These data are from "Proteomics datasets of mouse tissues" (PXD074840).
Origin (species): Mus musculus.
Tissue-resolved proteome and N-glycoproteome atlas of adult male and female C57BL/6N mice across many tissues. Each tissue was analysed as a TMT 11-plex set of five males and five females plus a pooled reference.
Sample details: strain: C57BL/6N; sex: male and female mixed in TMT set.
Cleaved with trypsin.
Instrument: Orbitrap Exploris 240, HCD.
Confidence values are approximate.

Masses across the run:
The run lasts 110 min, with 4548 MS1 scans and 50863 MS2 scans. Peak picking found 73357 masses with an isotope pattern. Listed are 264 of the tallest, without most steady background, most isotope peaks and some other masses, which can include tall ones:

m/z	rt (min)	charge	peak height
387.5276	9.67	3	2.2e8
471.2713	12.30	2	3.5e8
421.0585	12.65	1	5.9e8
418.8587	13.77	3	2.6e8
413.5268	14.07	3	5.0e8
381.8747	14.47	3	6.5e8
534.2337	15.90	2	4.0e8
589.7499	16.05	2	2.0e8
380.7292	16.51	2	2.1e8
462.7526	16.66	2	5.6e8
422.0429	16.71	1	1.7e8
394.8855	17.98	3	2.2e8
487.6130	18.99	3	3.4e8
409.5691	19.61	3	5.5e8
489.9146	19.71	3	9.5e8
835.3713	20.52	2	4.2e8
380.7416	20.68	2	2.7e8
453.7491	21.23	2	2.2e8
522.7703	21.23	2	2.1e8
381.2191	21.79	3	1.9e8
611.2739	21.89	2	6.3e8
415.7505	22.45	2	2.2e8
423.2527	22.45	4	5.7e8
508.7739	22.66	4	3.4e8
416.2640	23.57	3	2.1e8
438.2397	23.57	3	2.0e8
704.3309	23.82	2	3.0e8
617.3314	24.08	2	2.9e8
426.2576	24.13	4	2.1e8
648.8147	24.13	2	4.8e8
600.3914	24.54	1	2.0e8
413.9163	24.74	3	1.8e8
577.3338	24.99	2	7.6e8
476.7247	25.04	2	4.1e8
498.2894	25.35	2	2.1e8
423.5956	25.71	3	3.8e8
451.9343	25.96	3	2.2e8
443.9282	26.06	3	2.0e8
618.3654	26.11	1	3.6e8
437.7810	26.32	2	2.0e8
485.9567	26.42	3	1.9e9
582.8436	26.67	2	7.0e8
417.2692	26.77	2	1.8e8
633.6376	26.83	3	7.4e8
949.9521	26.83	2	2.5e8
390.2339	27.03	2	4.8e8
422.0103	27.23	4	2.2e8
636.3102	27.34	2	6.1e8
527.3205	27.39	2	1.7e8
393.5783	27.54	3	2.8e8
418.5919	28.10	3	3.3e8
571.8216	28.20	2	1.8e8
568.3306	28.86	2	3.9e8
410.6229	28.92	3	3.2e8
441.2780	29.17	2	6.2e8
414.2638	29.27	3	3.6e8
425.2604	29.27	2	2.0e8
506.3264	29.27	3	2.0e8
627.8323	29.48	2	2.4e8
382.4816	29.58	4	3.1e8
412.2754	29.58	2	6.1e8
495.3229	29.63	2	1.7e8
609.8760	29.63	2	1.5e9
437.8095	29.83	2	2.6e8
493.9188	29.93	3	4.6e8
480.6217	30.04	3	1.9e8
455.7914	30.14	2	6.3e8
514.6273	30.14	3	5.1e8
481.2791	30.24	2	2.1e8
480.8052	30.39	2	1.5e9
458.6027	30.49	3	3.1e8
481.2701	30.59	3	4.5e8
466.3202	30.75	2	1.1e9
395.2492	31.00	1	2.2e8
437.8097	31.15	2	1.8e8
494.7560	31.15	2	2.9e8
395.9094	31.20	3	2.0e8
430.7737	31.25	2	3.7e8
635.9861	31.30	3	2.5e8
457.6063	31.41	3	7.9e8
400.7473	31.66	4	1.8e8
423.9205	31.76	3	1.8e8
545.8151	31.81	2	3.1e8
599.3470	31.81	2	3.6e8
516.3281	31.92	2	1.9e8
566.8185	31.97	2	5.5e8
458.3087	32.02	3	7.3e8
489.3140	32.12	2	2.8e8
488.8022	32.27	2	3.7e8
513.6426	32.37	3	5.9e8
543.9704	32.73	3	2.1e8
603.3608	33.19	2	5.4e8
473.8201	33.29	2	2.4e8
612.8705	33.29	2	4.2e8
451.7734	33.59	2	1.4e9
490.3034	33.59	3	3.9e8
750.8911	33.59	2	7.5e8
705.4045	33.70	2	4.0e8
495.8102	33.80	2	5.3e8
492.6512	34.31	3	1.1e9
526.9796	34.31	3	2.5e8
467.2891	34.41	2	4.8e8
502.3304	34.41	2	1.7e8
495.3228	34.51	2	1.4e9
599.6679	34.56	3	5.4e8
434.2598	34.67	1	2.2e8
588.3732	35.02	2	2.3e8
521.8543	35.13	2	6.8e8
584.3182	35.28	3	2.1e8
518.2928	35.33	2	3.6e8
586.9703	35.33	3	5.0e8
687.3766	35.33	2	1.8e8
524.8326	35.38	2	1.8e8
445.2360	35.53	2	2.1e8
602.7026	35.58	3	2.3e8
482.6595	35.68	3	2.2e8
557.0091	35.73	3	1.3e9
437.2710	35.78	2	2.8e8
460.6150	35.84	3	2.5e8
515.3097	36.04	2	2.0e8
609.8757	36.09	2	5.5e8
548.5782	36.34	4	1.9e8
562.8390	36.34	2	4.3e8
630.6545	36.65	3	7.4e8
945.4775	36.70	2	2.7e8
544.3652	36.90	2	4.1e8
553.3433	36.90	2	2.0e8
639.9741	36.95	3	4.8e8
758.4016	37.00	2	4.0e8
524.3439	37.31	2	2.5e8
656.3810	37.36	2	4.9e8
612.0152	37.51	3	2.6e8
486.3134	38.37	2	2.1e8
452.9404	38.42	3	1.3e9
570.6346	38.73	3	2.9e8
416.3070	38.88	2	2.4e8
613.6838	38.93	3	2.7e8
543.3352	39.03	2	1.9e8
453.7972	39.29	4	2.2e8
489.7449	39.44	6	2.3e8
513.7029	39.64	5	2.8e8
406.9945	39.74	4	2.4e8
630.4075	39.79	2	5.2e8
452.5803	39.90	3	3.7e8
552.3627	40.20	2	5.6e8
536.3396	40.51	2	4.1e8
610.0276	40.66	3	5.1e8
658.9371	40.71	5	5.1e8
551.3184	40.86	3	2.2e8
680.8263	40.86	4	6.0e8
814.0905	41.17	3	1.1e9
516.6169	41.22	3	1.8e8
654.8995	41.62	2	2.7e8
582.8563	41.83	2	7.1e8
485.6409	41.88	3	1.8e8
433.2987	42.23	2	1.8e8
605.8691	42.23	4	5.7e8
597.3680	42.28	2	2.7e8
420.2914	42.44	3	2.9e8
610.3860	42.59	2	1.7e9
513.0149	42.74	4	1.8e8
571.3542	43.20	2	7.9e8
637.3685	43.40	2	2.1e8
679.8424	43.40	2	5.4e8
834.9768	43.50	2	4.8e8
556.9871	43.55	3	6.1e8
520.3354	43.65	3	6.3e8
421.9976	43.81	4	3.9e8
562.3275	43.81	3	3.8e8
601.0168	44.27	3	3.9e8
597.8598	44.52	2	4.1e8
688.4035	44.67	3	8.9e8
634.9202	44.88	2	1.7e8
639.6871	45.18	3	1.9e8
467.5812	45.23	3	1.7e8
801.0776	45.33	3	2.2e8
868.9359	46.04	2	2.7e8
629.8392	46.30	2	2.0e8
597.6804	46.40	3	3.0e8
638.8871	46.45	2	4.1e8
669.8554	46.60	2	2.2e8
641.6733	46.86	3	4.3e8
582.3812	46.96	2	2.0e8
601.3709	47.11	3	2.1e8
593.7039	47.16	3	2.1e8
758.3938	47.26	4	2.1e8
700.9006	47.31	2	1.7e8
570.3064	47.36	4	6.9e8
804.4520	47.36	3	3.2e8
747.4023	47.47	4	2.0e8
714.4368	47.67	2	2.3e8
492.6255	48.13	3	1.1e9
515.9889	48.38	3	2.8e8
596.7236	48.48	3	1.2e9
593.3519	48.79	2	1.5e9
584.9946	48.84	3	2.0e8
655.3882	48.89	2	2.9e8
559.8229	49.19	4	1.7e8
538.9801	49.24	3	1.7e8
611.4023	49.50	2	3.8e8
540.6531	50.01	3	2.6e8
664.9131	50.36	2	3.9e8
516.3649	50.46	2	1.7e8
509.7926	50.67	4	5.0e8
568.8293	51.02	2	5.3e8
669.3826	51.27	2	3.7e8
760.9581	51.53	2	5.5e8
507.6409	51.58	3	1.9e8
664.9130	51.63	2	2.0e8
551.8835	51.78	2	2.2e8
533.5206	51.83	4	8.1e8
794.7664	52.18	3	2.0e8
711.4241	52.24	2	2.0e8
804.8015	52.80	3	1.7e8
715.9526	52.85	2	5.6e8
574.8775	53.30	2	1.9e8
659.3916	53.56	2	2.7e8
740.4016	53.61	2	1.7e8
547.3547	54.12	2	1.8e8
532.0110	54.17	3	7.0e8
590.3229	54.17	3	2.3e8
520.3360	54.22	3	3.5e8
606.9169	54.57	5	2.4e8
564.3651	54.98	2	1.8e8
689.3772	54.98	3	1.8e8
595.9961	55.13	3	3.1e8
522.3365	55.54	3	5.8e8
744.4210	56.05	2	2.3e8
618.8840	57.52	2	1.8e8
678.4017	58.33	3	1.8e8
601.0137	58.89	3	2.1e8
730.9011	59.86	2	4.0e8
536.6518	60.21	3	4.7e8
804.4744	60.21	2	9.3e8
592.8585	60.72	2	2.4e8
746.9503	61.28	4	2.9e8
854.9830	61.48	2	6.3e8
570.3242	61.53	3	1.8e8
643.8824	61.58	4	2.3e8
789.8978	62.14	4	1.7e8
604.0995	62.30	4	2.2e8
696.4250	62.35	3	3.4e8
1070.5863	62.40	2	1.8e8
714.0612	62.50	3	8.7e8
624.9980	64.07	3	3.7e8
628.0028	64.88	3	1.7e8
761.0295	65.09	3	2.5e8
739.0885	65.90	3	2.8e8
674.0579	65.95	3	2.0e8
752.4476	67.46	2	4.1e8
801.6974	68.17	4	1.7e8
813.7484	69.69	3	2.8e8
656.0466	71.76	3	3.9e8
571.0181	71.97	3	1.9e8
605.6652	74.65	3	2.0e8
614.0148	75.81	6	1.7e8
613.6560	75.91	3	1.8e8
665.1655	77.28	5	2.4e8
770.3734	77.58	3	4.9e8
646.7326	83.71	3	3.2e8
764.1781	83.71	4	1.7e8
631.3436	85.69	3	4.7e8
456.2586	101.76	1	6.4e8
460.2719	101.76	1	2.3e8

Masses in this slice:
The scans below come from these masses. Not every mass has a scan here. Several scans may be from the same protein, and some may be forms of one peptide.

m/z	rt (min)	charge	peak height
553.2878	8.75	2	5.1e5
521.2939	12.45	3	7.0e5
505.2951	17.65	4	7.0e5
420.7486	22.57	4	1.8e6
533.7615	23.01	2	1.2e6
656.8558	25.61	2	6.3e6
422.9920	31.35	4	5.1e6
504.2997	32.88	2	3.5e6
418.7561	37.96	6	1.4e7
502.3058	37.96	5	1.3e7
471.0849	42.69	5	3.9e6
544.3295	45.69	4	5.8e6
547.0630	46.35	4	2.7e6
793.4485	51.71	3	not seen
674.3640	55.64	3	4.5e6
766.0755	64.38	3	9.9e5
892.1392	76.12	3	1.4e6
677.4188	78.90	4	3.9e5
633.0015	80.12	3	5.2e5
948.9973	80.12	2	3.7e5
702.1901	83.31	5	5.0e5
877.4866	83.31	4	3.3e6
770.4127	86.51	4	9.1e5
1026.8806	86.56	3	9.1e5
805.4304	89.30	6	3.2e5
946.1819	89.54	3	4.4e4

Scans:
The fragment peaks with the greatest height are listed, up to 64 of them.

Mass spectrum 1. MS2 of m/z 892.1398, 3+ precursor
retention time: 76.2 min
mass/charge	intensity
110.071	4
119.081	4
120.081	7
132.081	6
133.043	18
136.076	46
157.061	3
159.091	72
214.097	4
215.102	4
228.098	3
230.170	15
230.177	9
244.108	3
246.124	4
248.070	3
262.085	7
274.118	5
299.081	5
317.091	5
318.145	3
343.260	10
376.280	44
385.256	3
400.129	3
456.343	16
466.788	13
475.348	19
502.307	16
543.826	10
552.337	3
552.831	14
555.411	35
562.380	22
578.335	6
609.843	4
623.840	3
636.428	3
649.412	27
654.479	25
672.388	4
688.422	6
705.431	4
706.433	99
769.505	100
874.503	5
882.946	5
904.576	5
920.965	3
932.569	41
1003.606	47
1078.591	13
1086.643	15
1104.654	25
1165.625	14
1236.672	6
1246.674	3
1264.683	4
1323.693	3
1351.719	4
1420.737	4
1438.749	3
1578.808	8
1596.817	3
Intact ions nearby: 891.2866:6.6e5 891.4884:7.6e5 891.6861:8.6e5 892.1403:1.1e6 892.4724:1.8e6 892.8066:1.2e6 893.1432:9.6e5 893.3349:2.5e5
Candidate sequences:
- (+229.16)-LLVVDYATC(+57.02)SSASWWGSSVK(+229.16) (firm)
Protein: Chymotrypsin-like elastase family member 2A (Cela2a, P05208)
Annotation: 133.043 = C(cam) immonium; 136.076 = Y immonium; 159.091 = W immonium; 215.102 = int(VD); 230.170 = cleaved tag; 244.108 = int(WG); 246.124 = int(SW-CO); 248.070 = int(C(+57.02)S); 262.085 = int(TC(+57.02)); 274.118 = int(SW); 343.260 = b1; 376.280 = y1; 456.343 = b2; 475.348 = y2; 555.411 = b3; 562.380 = y3; 649.412 = y4; 654.479 = b4; 688.422 = y5-H2O; 706.433 = y5; 769.505 = b5; 874.503 = y6-H2O; 904.576 = a6; 932.569 = b6; 1003.606 = b7; 1078.591 = y7; 1086.643 = b8-H2O; 1104.654 = b8; 1165.625 = y8; 1236.672 = y9; 1246.674 = b9-H2O; 1264.683 = b9; 1323.693 = y10; 1351.719 = b10; 1420.737 = b11-H2O; 1438.749 = b11; 1578.808 = b13-H2O; 1596.817 = b13

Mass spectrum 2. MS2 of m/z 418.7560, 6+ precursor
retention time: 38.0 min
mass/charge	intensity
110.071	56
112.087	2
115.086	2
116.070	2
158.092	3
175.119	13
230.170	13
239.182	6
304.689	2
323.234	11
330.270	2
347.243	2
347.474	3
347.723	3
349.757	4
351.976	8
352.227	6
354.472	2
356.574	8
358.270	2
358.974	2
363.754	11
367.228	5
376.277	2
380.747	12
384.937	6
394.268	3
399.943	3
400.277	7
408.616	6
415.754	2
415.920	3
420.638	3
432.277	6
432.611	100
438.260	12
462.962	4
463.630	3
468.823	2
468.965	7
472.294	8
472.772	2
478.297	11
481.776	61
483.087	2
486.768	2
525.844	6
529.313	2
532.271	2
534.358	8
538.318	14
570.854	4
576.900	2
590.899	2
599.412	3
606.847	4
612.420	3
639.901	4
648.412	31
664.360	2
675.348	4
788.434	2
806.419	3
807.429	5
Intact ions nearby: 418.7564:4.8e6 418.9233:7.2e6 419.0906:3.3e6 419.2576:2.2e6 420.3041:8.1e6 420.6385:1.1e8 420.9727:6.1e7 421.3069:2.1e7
Candidate sequences:
- (+229.16)-RK(+229.16)PLNIDHLSDDK(+229.16)LR (firm)
Protein: Troponin T, fast skeletal muscle (Tnnt3, Q9QZ47)
Annotation: 110.071 = H immonium; 112.087 = R-NH3 immonium; 158.092 = y1-NH3; 175.119 = y1; 230.170 = cleaved tag; 323.234 = y3++; 356.574 = b5+++; 363.754 = b2-NH3++; 380.747 = y4++; 394.268 = b6+++; 415.754 = parent-H2O^6; 415.920 = parent-NH3^6; 432.611 = b7+++; 438.260 = y5++; 468.823 = b4-NH3++; 472.772 = y6-H2O++; 478.297 = b8+++; 481.776 = y6++; 525.844 = b5-NH3++; 529.313 = y7-H2O++; 534.358 = b5++; 538.318 = y7++; 590.899 = b6++; 606.847 = y8++; 639.901 = b7-NH3++; 648.412 = b7++; 664.360 = y9++; 675.348 = int(SDDK(+229.16))

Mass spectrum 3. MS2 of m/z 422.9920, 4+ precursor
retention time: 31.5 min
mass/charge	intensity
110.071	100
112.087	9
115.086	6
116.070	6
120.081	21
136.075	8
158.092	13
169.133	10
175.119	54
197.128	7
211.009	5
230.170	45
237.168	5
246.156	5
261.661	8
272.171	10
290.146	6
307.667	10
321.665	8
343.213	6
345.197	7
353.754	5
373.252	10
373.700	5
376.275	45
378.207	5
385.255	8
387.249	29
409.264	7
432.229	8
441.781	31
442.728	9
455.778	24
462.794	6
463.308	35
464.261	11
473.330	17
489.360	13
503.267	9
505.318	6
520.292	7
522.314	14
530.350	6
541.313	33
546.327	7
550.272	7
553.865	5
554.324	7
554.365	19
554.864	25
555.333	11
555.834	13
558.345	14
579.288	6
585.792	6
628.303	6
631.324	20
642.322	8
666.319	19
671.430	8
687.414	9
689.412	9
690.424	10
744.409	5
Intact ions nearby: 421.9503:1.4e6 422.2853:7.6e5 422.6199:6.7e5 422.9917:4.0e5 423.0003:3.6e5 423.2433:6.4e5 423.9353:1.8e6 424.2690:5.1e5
Candidate sequences:
- (+229.16)-K(+229.16)GEHLSDAFAR (firm)
Protein: Glutathione S-transferase theta-1 (Gstt1, Q64471)
Annotation: 110.071 = H immonium; 112.087 = R-NH3 immonium; 120.081 = F immonium; 158.092 = y1-NH3; 175.119 = y1; 230.170 = cleaved tag; 246.156 = y2; 290.146 = y5++; 387.249 = b3++; 455.778 = b4++; 464.261 = y4; 555.834 = b6++; 579.288 = y5; 666.319 = y6
Likely also present: (+229.16)-SDAQIHIPR (3+, m/z 422.58): 272.171 = y2; 385.255 = y3; 432.229 = b2; 503.267 = b3; 522.314 = y4; 631.324 = b4; 744.409 = b5

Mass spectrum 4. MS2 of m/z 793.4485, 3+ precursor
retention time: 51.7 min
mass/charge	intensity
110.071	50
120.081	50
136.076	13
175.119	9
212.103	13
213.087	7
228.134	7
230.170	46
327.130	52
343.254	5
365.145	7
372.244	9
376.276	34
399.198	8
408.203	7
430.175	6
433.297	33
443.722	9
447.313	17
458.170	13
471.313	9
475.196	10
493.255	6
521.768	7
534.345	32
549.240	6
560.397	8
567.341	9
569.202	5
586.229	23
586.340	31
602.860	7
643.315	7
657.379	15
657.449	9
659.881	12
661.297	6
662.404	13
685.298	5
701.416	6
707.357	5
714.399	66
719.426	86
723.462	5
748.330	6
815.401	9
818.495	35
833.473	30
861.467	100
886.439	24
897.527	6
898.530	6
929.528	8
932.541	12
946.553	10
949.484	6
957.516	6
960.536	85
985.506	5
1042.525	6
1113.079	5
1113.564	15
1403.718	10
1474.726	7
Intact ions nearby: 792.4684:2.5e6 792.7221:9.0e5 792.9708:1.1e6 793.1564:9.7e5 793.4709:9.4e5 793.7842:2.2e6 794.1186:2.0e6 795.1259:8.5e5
Candidate sequences:
- (+229.16)-K(+229.16)ALSSMGANYSSYLAK(+229.16) (good)
Protein: Troponin T, fast skeletal muscle (Tnnt3, Q9QZ47)
Annotation: 136.076 = Y immonium; 230.170 = cleaved tag; 376.276 = y1; 447.313 = y2; 560.397 = y3; 567.341 = b7++; 602.860 = b8++; 659.881 = b9++; 723.462 = y4; 897.527 = y6; 898.530 = y6 isotope; 957.516 = b14-H2O++

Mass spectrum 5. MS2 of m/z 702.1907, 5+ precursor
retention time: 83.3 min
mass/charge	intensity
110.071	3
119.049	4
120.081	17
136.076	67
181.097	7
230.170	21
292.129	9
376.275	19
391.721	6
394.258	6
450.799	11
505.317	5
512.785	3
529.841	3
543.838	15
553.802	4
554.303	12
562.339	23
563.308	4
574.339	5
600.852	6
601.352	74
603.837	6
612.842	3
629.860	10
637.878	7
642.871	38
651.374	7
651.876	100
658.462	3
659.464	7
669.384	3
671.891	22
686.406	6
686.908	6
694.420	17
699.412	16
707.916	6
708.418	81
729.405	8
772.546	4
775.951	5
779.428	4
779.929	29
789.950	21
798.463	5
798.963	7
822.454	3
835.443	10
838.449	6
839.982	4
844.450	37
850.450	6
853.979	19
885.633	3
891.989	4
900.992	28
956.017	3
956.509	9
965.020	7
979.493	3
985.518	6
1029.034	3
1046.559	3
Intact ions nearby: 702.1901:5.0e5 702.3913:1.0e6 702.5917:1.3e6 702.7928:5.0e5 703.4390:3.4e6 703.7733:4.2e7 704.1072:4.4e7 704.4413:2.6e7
Candidate sequences:
- (+229.16)-AK(+229.16)ELWDTLYQLETDK(+229.16)FEFGEK(+229.16) (firm)
Protein: Troponin T, fast skeletal muscle (Tnnt3, Q9QZ47)
Annotation: 120.081 = F immonium; 136.076 = Y immonium; 230.170 = cleaved tag; 292.129 = int(YQ); 376.275 = y1; 394.258 = b3++; 450.799 = b4++; 505.317 = y2; 543.838 = b5++; 562.339 = y3; 563.308 = y10+++; 574.339 = int(TDK(+229.16)); 601.352 = b6++; 642.871 = b7-H2O++; 651.876 = b7++; 658.462 = b2; 671.891 = y7++; 699.412 = b8-H2O++; 708.418 = b8++; 729.405 = y8++; 779.929 = y9++; 789.950 = b9++; 835.443 = y10-H2O++; 838.449 = y5; 844.450 = y10++; 853.979 = b10++; 891.989 = y11-H2O++; 900.992 = y11++; 956.017 = y12-H2O++; 956.509 = y12-NH3++; 965.020 = y12++; 985.518 = y6; 1046.559 = y13++

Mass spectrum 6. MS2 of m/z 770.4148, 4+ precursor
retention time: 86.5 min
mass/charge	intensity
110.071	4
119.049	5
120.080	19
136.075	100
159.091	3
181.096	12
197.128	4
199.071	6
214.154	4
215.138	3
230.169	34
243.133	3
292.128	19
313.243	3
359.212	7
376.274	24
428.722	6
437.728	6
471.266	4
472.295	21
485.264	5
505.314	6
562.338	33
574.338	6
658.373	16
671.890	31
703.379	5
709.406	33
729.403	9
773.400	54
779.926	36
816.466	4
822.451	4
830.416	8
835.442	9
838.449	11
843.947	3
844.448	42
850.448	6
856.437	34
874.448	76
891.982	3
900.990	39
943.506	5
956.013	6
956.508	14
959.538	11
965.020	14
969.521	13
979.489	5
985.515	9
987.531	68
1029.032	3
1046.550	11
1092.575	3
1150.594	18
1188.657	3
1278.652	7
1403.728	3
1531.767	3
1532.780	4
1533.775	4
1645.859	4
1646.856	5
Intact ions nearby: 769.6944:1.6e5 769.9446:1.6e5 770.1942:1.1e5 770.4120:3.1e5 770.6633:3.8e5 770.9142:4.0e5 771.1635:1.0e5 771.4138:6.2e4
Against scan 5, the neutral mass is about 428.29 Da lighter. Shared peaks include scan 5's y6, y7++, y8++, y9++, y10++, y11++, y12++ and y13++.
Candidate sequences:
- (+229.16)-ELWDTLYQLETDK(+229.16)FEFGEK(+229.16) (firm)
Protein: Troponin T, fast skeletal muscle (Tnnt3, Q9QZ47)
Annotation: 120.080 = F immonium; 136.075 = Y immonium; 159.091 = W immonium; 197.128 = int(TL-H2O); 215.138 = int(TL); 230.169 = cleaved tag; 243.133 = int(LE); 292.128 = int(YQ); 359.212 = b1; 376.274 = y1; 472.295 = b2; 505.314 = y2; 562.338 = y3; 574.338 = int(TDK(+229.16)); 658.373 = b3; 671.890 = y7++; 703.379 = int(ETDK(+229.16)); 709.406 = y4; 729.403 = y8++; 773.400 = b4; 779.926 = y9++; 835.442 = y10-H2O++; 838.449 = y5; 844.448 = y10++; 856.437 = b5-H2O; 874.448 = b5; 891.982 = y11-H2O++; 900.990 = y11++; 956.013 = y12-H2O++; 956.508 = y12-NH3++; 959.538 = a6; 965.020 = y12++; 969.521 = b6-H2O; 985.515 = y6; 987.531 = b6; 1046.550 = y13++; 1150.594 = b7; 1278.652 = b8

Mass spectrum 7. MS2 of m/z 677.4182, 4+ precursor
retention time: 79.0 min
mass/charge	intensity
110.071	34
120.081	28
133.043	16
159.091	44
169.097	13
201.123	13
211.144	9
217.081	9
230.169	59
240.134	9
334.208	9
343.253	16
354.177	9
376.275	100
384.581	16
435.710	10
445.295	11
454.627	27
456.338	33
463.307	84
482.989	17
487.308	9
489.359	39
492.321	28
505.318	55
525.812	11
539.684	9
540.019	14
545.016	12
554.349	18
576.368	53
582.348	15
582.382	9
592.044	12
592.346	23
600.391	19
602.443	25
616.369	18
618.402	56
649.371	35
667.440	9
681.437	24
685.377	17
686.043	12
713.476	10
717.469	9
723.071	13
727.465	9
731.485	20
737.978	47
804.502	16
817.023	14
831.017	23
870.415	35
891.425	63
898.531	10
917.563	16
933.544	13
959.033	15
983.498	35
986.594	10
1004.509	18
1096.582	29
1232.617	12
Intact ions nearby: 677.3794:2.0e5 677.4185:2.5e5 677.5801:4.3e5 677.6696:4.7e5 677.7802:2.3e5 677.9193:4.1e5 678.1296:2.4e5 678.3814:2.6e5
Candidate sequences:
- (+229.16)-LNTHVK(+229.16)PLIWIESVIEK(+229.16) (firm)
Protein: AP-1 complex subunit mu-1 (Ap1m1, P35585)
Annotation: 110.071 = H immonium; 159.091 = W immonium; 211.144 = int(PL); 217.081 = int(ES); 230.169 = cleaved tag; 343.253 = b1; 376.275 = y1; 384.581 = b6+++; 454.627 = b8+++; 487.308 = y2-H2O; 492.321 = b9+++; 505.318 = y2; 554.349 = b10+++; 576.368 = b6++; 592.044 = b11+++; 600.391 = y3-H2O; 618.402 = y3; 681.437 = b8++; 717.469 = y4; 737.978 = b9++; 804.502 = y5; 831.017 = b10++; 933.544 = y6; 986.594 = b13-H2O++
Likely also present: (+229.16)-LIC(+57.02)C(+57.02)DILDVLDK(+229.16)HLIPAANTGESK(+229.16) (5+, m/z 677.38): 456.338 = b2; 463.307 = y2; 592.346 = y3; 616.369 = b3; 649.371 = y4; 891.425 = b5; 1004.509 = b6; 1232.617 = b8

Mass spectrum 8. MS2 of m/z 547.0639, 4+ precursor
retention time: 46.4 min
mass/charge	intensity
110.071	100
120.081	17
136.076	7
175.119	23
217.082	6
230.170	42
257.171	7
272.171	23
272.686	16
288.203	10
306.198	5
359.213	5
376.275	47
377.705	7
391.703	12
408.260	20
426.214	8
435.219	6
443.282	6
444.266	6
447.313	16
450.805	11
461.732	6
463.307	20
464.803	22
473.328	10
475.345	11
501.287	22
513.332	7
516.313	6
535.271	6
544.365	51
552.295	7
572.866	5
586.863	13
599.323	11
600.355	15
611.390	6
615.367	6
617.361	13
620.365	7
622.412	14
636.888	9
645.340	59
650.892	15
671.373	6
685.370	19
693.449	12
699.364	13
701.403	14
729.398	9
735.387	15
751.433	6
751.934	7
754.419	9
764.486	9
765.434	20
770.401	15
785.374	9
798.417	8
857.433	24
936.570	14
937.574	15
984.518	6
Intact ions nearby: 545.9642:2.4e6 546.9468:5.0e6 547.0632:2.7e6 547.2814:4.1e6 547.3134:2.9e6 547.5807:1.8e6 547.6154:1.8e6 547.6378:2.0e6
Candidate sequences:
- (+229.16)-K(+229.16)NNIPFQMHTVELR (firm)
Protein: Glutathione S-transferase theta-1 (Gstt1, Q64471)
Annotation: 110.071 = H immonium; 120.081 = F immonium; 175.119 = y1; 230.170 = cleaved tag; 288.203 = y2; 408.260 = b3++; 464.803 = b4++; 513.332 = b5++; 516.313 = y4; 586.863 = b6++; 617.361 = y5; 650.892 = b7++; 754.419 = y6
Likely also present: (+229.16)-GGVSDHSAFMFVR (3+, m/z 546.95): 443.282 = b3; 552.295 = y4; 645.340 = b5; 699.364 = y5; 770.401 = y6; 857.433 = y7

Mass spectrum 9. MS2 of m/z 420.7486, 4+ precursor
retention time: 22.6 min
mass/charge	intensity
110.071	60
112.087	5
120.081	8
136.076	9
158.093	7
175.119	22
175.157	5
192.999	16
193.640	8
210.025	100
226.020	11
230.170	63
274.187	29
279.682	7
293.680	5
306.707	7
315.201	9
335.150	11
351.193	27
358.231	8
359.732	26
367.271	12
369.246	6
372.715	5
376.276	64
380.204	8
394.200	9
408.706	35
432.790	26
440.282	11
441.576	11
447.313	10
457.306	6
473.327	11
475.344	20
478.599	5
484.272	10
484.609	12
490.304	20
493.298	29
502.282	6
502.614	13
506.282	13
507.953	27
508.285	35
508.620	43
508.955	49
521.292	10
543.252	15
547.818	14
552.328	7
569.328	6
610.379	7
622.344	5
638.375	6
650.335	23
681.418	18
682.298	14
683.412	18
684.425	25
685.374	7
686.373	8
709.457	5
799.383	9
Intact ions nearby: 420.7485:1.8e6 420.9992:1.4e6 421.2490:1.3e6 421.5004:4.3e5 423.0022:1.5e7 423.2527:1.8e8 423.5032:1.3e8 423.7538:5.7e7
Candidate sequences:
- (+229.16)-RAEDDMK(+229.16)K(+229.16) (firm)
Protein: Troponin T, fast skeletal muscle (Tnnt3, Q9QZ47)
Annotation: 112.087 = R-NH3 immonium; 193.640 = b1++; 230.170 = cleaved tag; 293.680 = b3++; 351.193 = b4++; 367.271 = y2++; 376.276 = y1; 408.706 = b5++; 432.790 = y3++; 440.282 = b2-NH3; 457.306 = b2; 490.304 = y4++; 547.818 = y5++; 569.328 = b3-NH3; 799.383 = b5-NH3

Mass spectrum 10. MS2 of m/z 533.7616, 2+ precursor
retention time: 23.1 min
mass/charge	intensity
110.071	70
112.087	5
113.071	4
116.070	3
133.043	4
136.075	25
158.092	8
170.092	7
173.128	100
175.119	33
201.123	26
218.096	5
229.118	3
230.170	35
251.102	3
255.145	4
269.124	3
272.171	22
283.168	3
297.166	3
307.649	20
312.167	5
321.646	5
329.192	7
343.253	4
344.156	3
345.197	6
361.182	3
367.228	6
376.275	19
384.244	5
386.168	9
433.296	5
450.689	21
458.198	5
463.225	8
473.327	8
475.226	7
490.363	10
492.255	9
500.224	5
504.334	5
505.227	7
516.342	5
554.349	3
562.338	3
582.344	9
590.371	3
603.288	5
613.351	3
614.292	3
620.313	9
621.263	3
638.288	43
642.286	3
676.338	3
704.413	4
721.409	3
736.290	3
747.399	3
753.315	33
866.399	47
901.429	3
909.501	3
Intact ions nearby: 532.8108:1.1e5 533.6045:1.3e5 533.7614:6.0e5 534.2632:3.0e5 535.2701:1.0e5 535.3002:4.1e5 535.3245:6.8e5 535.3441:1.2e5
Candidate sequences: no confident match

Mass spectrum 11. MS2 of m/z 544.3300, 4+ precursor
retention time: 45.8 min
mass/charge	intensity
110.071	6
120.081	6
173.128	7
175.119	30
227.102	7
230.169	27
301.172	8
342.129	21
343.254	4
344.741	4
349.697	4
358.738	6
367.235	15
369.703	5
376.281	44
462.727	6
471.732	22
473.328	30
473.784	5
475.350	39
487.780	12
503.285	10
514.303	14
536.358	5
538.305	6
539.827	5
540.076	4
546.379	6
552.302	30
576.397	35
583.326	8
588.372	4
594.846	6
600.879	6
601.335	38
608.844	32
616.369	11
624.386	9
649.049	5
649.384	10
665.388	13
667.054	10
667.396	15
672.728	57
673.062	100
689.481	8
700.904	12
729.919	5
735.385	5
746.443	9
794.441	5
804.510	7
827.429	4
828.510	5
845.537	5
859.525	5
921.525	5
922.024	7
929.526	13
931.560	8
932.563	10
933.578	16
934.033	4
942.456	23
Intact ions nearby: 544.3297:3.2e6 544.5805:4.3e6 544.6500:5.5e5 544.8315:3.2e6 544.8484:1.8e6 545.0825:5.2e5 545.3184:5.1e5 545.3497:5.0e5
Candidate sequences:
- (+229.16)-K(+229.16)EEEELIALK(+229.16)ER (firm)
Protein: Troponin T, fast skeletal muscle (Tnnt3, Q9QZ47)
Annotation: 175.119 = y1; 230.169 = cleaved tag; 358.738 = b2++; 487.780 = b4++; 536.358 = y7++; 539.827 = parent-H2O++++; 540.076 = parent-NH3++++; 552.302 = b5++; 600.879 = y8++; 608.844 = b6++; 624.386 = b10+++; 665.388 = b7++; 667.396 = b11+++; 700.904 = b8++; 729.919 = y10++; 794.441 = y11++; 828.510 = y5-NH3; 845.537 = y5

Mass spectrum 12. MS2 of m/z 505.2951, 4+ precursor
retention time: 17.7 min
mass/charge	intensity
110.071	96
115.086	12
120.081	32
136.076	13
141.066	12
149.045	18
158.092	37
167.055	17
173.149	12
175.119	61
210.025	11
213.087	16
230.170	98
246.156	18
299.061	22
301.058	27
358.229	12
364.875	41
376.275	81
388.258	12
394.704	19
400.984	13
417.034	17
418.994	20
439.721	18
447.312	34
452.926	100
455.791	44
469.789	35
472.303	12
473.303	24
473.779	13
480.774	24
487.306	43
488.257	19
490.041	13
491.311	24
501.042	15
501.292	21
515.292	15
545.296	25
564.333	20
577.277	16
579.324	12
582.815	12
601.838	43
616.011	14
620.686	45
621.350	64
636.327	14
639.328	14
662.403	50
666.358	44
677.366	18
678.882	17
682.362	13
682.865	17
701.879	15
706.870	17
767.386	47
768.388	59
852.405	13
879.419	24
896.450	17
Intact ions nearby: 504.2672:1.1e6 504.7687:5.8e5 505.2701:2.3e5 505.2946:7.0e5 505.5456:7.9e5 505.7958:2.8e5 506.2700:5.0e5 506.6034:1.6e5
Candidate sequences:
- (+229.16)-RQGESK(+229.16)PDSQAK(+229.16) (good)
Protein: Transcription elongation factor A protein-like 3 (Tceal3, Q8R0A5) (or a close relative)
Annotation: 230.170 = cleaved tag; 376.275 = y1; 447.312 = y2; 452.926 = b8+++; 501.042 = parent-NH3++++; 501.292 = parent-NH3++++ isotope; 564.333 = b6-NH3++; 662.403 = y4; 678.882 = b8++

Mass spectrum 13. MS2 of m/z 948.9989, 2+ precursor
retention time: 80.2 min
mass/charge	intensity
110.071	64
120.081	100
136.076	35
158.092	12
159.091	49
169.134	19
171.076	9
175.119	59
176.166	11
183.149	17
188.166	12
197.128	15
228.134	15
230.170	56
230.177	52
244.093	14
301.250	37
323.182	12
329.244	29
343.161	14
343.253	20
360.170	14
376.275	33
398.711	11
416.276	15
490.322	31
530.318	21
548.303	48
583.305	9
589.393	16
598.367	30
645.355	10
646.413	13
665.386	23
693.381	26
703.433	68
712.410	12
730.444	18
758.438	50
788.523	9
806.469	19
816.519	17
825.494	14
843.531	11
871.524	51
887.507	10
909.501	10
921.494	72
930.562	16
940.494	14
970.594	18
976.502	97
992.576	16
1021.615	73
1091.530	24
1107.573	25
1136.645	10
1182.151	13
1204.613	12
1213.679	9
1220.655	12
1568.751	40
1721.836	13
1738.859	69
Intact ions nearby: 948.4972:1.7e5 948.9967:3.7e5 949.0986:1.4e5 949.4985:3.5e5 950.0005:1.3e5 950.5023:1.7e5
Candidate sequences:
- (+229.16)-VSNYIDWINSVMAR (firm)
Protein: Chymotrypsin-like elastase family member 2A (Cela2a, P05208)
Annotation: 136.076 = Y immonium; 158.092 = y1-NH3; 159.091 = W immonium; 175.119 = y1; 230.170 = cleaved tag; 301.250 = a1; 329.244 = b1; 360.170 = y3-NH3; 416.276 = b2; 530.318 = b3; 665.386 = a4; 693.381 = b4; 806.469 = b5; 921.494 = b6; 940.494 = parent-NH3++; 976.502 = y8; 1091.530 = y9; 1107.573 = b7; 1204.613 = y10; 1220.655 = b8; 1568.751 = y13

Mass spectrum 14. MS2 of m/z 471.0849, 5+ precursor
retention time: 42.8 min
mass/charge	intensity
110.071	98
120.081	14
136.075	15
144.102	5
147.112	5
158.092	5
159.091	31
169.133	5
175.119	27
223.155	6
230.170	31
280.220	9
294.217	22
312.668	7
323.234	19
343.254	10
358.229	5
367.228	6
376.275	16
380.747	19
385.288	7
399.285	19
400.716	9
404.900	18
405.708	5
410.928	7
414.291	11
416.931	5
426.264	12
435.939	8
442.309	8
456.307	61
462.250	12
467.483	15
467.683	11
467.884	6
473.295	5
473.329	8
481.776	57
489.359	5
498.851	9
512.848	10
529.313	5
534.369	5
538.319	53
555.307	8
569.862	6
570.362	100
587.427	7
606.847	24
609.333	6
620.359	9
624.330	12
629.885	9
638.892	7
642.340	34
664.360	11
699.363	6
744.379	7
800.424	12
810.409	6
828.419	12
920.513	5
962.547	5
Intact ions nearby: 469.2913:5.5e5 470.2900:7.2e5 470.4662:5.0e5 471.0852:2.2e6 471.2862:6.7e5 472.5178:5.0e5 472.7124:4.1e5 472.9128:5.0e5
Relative to scan 2, this peptide measures about 156.10 Da lighter. The peaks in common include scan 2's y1, y3++, y4++, y6++, y7++, y8++ and y9++. Moved by the same mass, divided by the ion's charge: that scan's b5++ to 456.307 (b4++ here), b6++ to 512.848 (b5++ here), b7++ to 570.362 (b6++ here), b8+++ to 426.264 (b7+++ here).
Candidate sequences:
- (+229.16)-K(+229.16)PLNIDHLSDDK(+229.16)LR (firm)
Protein: Troponin T, fast skeletal muscle (Tnnt3, Q9QZ47)
Annotation: 110.071 = H immonium; 158.092 = y1-NH3; 175.119 = y1; 230.170 = cleaved tag; 294.217 = b1++; 323.234 = y3++; 380.747 = y4++; 399.285 = b3++; 404.900 = y8+++; 426.264 = b7+++; 456.307 = b4++; 467.483 = parent-H2O^5; 467.683 = parent-NH3^5; 467.884 = parent-NH3^5 isotope; 473.295 = int(DK(+229.16)); 481.776 = y6++; 512.848 = b5++; 529.313 = y7-H2O++; 538.319 = y7++; 570.362 = b6++; 587.427 = b1; 606.847 = y8++; 629.885 = b7-H2O++; 638.892 = b7++; 664.360 = y9++; 962.547 = y6

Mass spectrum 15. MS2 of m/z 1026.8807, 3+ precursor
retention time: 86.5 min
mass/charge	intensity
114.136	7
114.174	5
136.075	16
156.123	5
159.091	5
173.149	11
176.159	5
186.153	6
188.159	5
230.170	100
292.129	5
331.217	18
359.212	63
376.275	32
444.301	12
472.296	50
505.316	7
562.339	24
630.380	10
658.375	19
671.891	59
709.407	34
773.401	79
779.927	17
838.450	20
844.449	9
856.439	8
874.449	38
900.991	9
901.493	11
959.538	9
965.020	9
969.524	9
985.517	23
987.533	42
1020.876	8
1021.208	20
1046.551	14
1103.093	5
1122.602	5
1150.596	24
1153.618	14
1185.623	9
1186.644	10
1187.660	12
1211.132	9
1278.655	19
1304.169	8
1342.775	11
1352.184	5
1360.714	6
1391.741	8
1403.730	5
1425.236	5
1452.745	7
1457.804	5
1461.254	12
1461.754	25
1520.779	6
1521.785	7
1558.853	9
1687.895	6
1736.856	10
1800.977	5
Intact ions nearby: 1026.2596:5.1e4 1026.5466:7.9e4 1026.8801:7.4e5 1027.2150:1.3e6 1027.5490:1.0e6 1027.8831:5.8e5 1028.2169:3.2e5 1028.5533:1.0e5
The same neutral mass as scan 6, in a different charge state and at about the same time. The peaks in common include that scan's y5, y6, y7++, y9++, y10++, y11++, y12++ and y13++.
Candidate sequences:
- (+229.16)-ELWDTLYQLETDK(+229.16)FEFGEK(+229.16) (firm)
Protein: Troponin T, fast skeletal muscle (Tnnt3, Q9QZ47)
Annotation: 136.075 = Y immonium; 159.091 = W immonium; 230.170 = cleaved tag; 292.129 = int(YQ); 331.217 = a1; 359.212 = b1; 376.275 = y1; 444.301 = a2; 472.296 = b2; 505.316 = y2; 562.339 = y3; 630.380 = a3; 658.375 = b3; 671.891 = y7++; 709.407 = y4; 773.401 = b4; 779.927 = y9++; 838.450 = y5; 844.449 = y10++; 856.439 = b5-H2O; 874.449 = b5; 900.991 = y11++; 901.493 = y11++ isotope; 959.538 = a6; 965.020 = y12++; 969.524 = b6-H2O; 985.517 = y6; 987.533 = b6; 1020.876 = parent-H2O+++; 1021.208 = parent-NH3+++; 1046.551 = y13++; 1103.093 = y14++; 1122.602 = a7; 1150.596 = b7; 1153.618 = y15++; 1185.623 = b15++; 1211.132 = y16++; 1278.655 = b8; 1304.169 = y17++; 1342.775 = y7; 1352.184 = b18++; 1360.714 = y18++; 1391.741 = b9; 1457.804 = y8; 1520.779 = b10; 1521.785 = b10 isotope; 1558.853 = y9; 1687.895 = y10; 1736.856 = b12; 1800.977 = y11

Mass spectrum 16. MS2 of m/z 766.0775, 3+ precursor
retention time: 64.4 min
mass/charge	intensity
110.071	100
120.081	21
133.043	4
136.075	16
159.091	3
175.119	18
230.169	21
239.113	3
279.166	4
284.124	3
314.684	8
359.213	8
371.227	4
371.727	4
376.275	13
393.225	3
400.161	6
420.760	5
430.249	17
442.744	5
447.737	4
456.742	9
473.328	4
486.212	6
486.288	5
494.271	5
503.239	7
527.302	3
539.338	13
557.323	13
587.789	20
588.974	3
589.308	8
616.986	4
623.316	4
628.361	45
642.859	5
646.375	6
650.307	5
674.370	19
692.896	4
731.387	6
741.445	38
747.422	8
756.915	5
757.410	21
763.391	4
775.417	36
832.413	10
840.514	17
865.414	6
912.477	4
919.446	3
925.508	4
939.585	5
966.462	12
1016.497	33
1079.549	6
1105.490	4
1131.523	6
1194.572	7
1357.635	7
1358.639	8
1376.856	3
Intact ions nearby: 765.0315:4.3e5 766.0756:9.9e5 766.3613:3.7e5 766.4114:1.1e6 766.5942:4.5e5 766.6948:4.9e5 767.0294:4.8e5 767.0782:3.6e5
Candidate sequences:
- (+229.16)-GAQAAIVVYDITNQETFAR (firm)
Protein: Ras-related protein Rab-5B (Rab5b, P61021)
Annotation: 120.081 = F immonium; 136.075 = Y immonium; 175.119 = y1; 230.169 = cleaved tag; 393.225 = y3; 486.288 = b3; 494.271 = y4; 557.323 = b4; 623.316 = y5; 628.361 = b5; 741.445 = b6; 840.514 = b7; 865.414 = y7; 939.585 = b8; 966.462 = y8; 1079.549 = y9; 1194.572 = y10; 1357.635 = y11; 1358.639 = y11 isotope

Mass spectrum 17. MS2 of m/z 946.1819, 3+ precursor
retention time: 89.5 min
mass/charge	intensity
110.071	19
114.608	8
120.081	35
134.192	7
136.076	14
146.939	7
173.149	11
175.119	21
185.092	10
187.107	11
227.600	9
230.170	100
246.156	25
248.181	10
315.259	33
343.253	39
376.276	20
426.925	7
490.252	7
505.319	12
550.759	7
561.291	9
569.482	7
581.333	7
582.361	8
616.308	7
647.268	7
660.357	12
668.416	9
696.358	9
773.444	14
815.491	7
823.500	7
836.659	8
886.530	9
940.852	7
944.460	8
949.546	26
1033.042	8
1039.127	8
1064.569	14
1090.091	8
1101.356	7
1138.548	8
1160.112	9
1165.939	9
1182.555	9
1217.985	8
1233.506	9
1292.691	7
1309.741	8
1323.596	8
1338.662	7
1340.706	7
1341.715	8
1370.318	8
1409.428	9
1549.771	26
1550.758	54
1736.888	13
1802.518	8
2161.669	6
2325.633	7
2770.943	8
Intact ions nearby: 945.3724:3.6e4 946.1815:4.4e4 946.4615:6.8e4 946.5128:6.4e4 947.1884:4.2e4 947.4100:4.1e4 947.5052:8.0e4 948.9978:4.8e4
Candidate sequences:
- (+229.16)-EMAVLIAQALQTINYGRDDEK(+229.16) (good)
Protein: Inositol monophosphatase 2 (Impa2, Q91UZ5)
Annotation: 136.076 = Y immonium; 230.170 = cleaved tag; 376.276 = y1; 490.252 = b2; 505.319 = y2; 561.291 = b3; 660.357 = b4; 773.444 = b5; 886.530 = b6; 1549.771 = y11-H2O; 1550.758 = y11-NH3

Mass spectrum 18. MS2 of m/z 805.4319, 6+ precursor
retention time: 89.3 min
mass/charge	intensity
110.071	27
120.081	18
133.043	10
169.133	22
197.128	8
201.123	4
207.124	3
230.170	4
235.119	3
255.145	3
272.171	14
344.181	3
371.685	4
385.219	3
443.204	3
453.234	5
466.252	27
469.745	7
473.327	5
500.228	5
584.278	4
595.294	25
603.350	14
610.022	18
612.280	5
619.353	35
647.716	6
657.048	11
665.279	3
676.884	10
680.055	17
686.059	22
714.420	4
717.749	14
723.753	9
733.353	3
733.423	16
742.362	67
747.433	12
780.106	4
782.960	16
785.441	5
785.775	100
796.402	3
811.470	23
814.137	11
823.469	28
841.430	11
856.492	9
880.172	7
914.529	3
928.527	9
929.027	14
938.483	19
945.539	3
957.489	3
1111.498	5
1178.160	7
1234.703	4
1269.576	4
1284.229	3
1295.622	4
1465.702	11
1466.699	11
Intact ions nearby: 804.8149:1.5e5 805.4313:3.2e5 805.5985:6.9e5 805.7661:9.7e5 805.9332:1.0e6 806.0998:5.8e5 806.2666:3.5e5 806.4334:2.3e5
Candidate sequences:
- (+229.16)-FLQDK(+229.16)DFLVGPHISLADLVAITELMHPVGGGC(+57.02)PVFEGHPR (firm)
Protein: Glutathione S-transferase theta-1 (Gstt1, Q64471)
Annotation: 110.071 = H immonium; 120.081 = F immonium; 133.043 = C(cam) immonium; 169.133 = int(PV-CO); 197.128 = int(PV); 201.123 = int(IS); 207.124 = int(PH-CO); 230.170 = cleaved tag; 235.119 = int(PH); 255.145 = y2-NH3; 272.171 = y2; 344.181 = int(ITE); 371.685 = y6++; 466.252 = y4; 469.745 = y8++; 595.294 = y5; 603.350 = b6++; 619.353 = b12+++; 657.048 = b13+++; 676.884 = b7++; 686.059 = b14+++; 723.753 = b15+++; 733.353 = y14++; 733.423 = b8++; 742.362 = y6; 747.433 = b16+++; 782.960 = b9++; 785.775 = b17+++; 811.470 = b10++; 823.469 = b18+++; 841.430 = y7; 856.492 = b19+++; 880.172 = b20+++; 928.527 = b12++; 929.027 = b12++ isotope; 938.483 = y8; 1178.160 = b17++; 1234.703 = b18++; 1269.576 = y12; 1284.229 = b19++; 1465.702 = y14; 1466.699 = y14 isotope

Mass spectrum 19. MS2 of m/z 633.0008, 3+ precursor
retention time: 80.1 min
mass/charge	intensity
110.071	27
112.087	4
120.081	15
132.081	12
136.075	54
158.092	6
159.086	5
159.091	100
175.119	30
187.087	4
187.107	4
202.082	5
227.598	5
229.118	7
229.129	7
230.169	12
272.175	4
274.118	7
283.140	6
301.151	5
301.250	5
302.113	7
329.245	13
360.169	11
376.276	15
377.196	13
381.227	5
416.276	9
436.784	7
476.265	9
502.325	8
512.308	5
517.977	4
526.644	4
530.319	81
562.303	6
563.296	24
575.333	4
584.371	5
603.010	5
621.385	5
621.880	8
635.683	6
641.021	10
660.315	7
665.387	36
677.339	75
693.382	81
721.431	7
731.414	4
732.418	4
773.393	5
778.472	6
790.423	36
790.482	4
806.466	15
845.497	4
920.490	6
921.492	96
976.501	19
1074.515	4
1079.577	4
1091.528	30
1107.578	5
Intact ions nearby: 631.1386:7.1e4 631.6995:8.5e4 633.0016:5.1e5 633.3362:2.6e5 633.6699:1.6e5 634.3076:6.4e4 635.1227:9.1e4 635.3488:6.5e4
The same neutral mass as scan 13, in a different charge state and at about the same time. Recurring here: scan 13's b3, b4, b5, b6, b7, y1, y8 and y9.
Candidate sequences:
- (+229.16)-VSNYIDWINSVMAR (firm)
Protein: Chymotrypsin-like elastase family member 2A (Cela2a, P05208)
Annotation: 112.087 = R-NH3 immonium; 136.075 = Y immonium; 158.092 = y1-NH3; 159.091 = W immonium; 175.119 = y1; 187.107 = int(SV); 202.082 = int(SN); 229.118 = int(ID); 229.129 = y2-NH3; 230.169 = cleaved tag; 274.118 = int(DW-CO); 283.140 = int(NSV-H2O); 301.151 = int(NSV); 302.113 = int(DW); 360.169 = y3-NH3; 377.196 = y3; 416.276 = b2; 476.265 = y4; 502.325 = a3; 512.308 = b3-H2O; 530.319 = b3; 563.296 = y5; 660.315 = y6-NH3; 677.339 = y6; 693.382 = b4; 773.393 = y7-NH3; 790.423 = y7; 806.466 = b5; 921.492 = b6; 976.501 = y8; 1074.515 = y9-NH3; 1079.577 = a7; 1091.528 = y9; 1107.578 = b7

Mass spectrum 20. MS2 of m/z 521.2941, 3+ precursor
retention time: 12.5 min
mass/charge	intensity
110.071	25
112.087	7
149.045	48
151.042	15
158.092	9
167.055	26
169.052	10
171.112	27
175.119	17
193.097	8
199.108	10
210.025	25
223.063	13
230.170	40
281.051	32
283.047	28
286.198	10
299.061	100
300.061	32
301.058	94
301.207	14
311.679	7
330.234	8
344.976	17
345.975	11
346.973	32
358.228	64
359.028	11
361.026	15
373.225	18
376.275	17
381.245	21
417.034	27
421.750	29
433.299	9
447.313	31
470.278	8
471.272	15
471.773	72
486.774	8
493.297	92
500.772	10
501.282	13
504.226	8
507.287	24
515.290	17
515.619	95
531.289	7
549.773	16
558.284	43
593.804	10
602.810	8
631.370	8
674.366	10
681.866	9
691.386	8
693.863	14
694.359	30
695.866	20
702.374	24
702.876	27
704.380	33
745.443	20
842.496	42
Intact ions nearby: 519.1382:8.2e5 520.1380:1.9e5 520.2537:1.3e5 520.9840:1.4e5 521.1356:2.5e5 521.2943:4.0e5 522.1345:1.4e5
Candidate sequences:
- (+229.16)-ARREEEDAK(+229.16) (firm)
Protein: Troponin T, fast skeletal muscle (Tnnt3, Q9QZ47)
Annotation: 112.087 = R-NH3 immonium; 230.170 = cleaved tag; 301.207 = b1; 376.275 = y1; 447.313 = y2; 500.772 = b6++; 515.290 = parent-H2O+++; 515.619 = parent-NH3+++; 549.773 = b7-NH3++; 558.284 = b7++; 593.804 = b8++; 691.386 = y4

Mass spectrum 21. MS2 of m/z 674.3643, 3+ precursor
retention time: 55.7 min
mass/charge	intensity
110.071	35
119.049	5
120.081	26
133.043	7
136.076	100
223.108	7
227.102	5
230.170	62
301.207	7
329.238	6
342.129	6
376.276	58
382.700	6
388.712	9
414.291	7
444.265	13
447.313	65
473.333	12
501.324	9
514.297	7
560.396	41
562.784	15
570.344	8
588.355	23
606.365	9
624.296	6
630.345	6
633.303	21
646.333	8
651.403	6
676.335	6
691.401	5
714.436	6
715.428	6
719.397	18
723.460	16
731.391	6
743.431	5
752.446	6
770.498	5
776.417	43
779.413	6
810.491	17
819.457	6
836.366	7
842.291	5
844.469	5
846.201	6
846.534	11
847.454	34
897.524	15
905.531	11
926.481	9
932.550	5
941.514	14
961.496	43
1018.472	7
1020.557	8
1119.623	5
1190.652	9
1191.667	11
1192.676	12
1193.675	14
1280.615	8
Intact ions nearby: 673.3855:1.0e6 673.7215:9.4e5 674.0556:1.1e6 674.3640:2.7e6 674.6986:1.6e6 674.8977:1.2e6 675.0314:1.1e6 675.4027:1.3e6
Relative to scan 4, this peptide measures about 357.25 Da lighter. Shared peaks include scan 4's y1, y2, y3, y4 and y6.
Candidate sequences:
- (+229.16)-ALSSMGANYSSYLAK(+229.16) (firm)
Protein: Troponin T, fast skeletal muscle (Tnnt3, Q9QZ47)
Annotation: 136.076 = Y immonium; 230.170 = cleaved tag; 301.207 = b1; 376.276 = y1; 414.291 = b2; 447.313 = y2; 473.333 = a3; 501.324 = b3; 560.396 = y3; 570.344 = b4-H2O; 588.355 = b4; 691.401 = a5; 719.397 = b5; 723.460 = y4; 776.417 = b6; 810.491 = y5; 819.457 = a7; 847.454 = b7; 897.524 = y6; 961.496 = b8; 1280.615 = b11-H2O
Likely also present: (+229.16)-VDWLTEK(+229.16) (2+, m/z 674.90): 444.265 = b2; 606.365 = y3; 630.345 = b3; 743.431 = b4; 905.531 = y5; 1020.557 = y6

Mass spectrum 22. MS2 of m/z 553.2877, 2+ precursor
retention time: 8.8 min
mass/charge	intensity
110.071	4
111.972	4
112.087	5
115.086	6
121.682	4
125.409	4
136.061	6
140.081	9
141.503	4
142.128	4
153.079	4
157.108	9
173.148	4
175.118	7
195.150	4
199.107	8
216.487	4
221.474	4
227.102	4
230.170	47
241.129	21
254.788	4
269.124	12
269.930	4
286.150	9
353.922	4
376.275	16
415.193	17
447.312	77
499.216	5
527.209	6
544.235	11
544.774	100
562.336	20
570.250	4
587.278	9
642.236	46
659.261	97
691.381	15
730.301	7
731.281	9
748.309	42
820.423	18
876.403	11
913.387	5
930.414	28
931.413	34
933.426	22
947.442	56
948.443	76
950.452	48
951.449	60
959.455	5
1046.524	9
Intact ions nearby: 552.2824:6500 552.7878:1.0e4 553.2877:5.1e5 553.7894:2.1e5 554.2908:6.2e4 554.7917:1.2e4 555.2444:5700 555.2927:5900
Compared with scan 20, the neutral mass is about 456.30 Da lighter. Shared peaks include that scan's y1, y2 and y4.
Candidate sequences:
- REEEDAK(+229.16) (firm)
Protein: Troponin T, fast skeletal muscle (Tnnt3, Q9QZ47)
Annotation: 112.087 = R-NH3 immonium; 230.170 = cleaved tag; 269.124 = b2-NH3; 286.150 = b2; 376.275 = y1; 415.193 = b3; 447.312 = y2; 527.209 = b4-NH3; 544.235 = b4; 544.774 = parent-NH3++; 562.336 = y3; 642.236 = b5-NH3; 659.261 = b5; 691.381 = y4; 730.301 = b6; 820.423 = y5

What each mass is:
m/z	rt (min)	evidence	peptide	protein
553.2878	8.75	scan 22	REEEDAK(+229.16)	Tnnt3
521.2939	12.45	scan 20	(+229.16)-ARREEEDAK(+229.16)	Tnnt3
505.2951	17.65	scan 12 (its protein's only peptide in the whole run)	(+229.16)-RQGESK(+229.16)PDSQAK(+229.16)	Tceal3 (or a close relative) (rests on one peptide)
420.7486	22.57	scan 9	(+229.16)-RAEDDMK(+229.16)K(+229.16)	Tnnt3
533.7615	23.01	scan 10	unassigned	-
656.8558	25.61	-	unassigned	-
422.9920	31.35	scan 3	(+229.16)-K(+229.16)GEHLSDAFAR	Gstt1
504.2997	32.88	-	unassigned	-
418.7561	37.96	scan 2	(+229.16)-RK(+229.16)PLNIDHLSDDK(+229.16)LR	Tnnt3
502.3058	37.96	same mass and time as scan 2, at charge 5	(+229.16)-RK(+229.16)PLNIDHLSDDK(+229.16)LR	Tnnt3
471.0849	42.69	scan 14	(+229.16)-K(+229.16)PLNIDHLSDDK(+229.16)LR	Tnnt3
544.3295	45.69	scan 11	(+229.16)-K(+229.16)EEEELIALK(+229.16)ER	Tnnt3
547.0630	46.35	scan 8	(+229.16)-K(+229.16)NNIPFQMHTVELR	Gstt1
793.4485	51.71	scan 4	(+229.16)-K(+229.16)ALSSMGANYSSYLAK(+229.16)	Tnnt3
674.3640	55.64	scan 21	(+229.16)-ALSSMGANYSSYLAK(+229.16)	Tnnt3
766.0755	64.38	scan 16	(+229.16)-GAQAAIVVYDITNQETFAR	Rab5b
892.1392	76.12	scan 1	(+229.16)-LLVVDYATC(+57.02)SSASWWGSSVK(+229.16)	Cela2a
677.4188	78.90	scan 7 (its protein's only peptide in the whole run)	(+229.16)-LNTHVK(+229.16)PLIWIESVIEK(+229.16)	Ap1m1 (rests on one peptide)
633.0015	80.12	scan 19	(+229.16)-VSNYIDWINSVMAR	Cela2a
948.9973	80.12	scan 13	(+229.16)-VSNYIDWINSVMAR	Cela2a
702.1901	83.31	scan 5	(+229.16)-AK(+229.16)ELWDTLYQLETDK(+229.16)FEFGEK(+229.16)	Tnnt3
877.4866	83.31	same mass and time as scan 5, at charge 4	(+229.16)-AK(+229.16)ELWDTLYQLETDK(+229.16)FEFGEK(+229.16)	Tnnt3
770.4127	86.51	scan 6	(+229.16)-ELWDTLYQLETDK(+229.16)FEFGEK(+229.16)	Tnnt3
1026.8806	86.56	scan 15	(+229.16)-ELWDTLYQLETDK(+229.16)FEFGEK(+229.16)	Tnnt3
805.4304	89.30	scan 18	(+229.16)-FLQDK(+229.16)DFLVGPHISLADLVAITELMHPVGGGC(+57.02)PVFEGHPR	Gstt1
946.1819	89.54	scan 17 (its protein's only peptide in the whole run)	(+229.16)-EMAVLIAQALQTINYGRDDEK(+229.16)	Impa2 (rests on one peptide)

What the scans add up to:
- Scans 1, 13 and 19: 2 peptides of Chymotrypsin-like elastase family member 2A (Cela2a, P05208). These scans cover residues 180-199 and 257-270 of its 271 residues.
- Scans 2, 4, 5, 6, 9, 11, 14, 15, 20, 21 and 22: 10 peptides of Troponin T, fast skeletal muscle (Tnnt3, Q9QZ47). These scans cover residues 98-109, 140-148, 150-157, 159-174, 197-211 and 214-234 of its 272 residues.
- Scans 3, 8 and 18: 3 peptides of Glutathione S-transferase theta-1 (Gstt1, Q64471). These scans cover residues 23-47 and 151-190 of its 240 residues.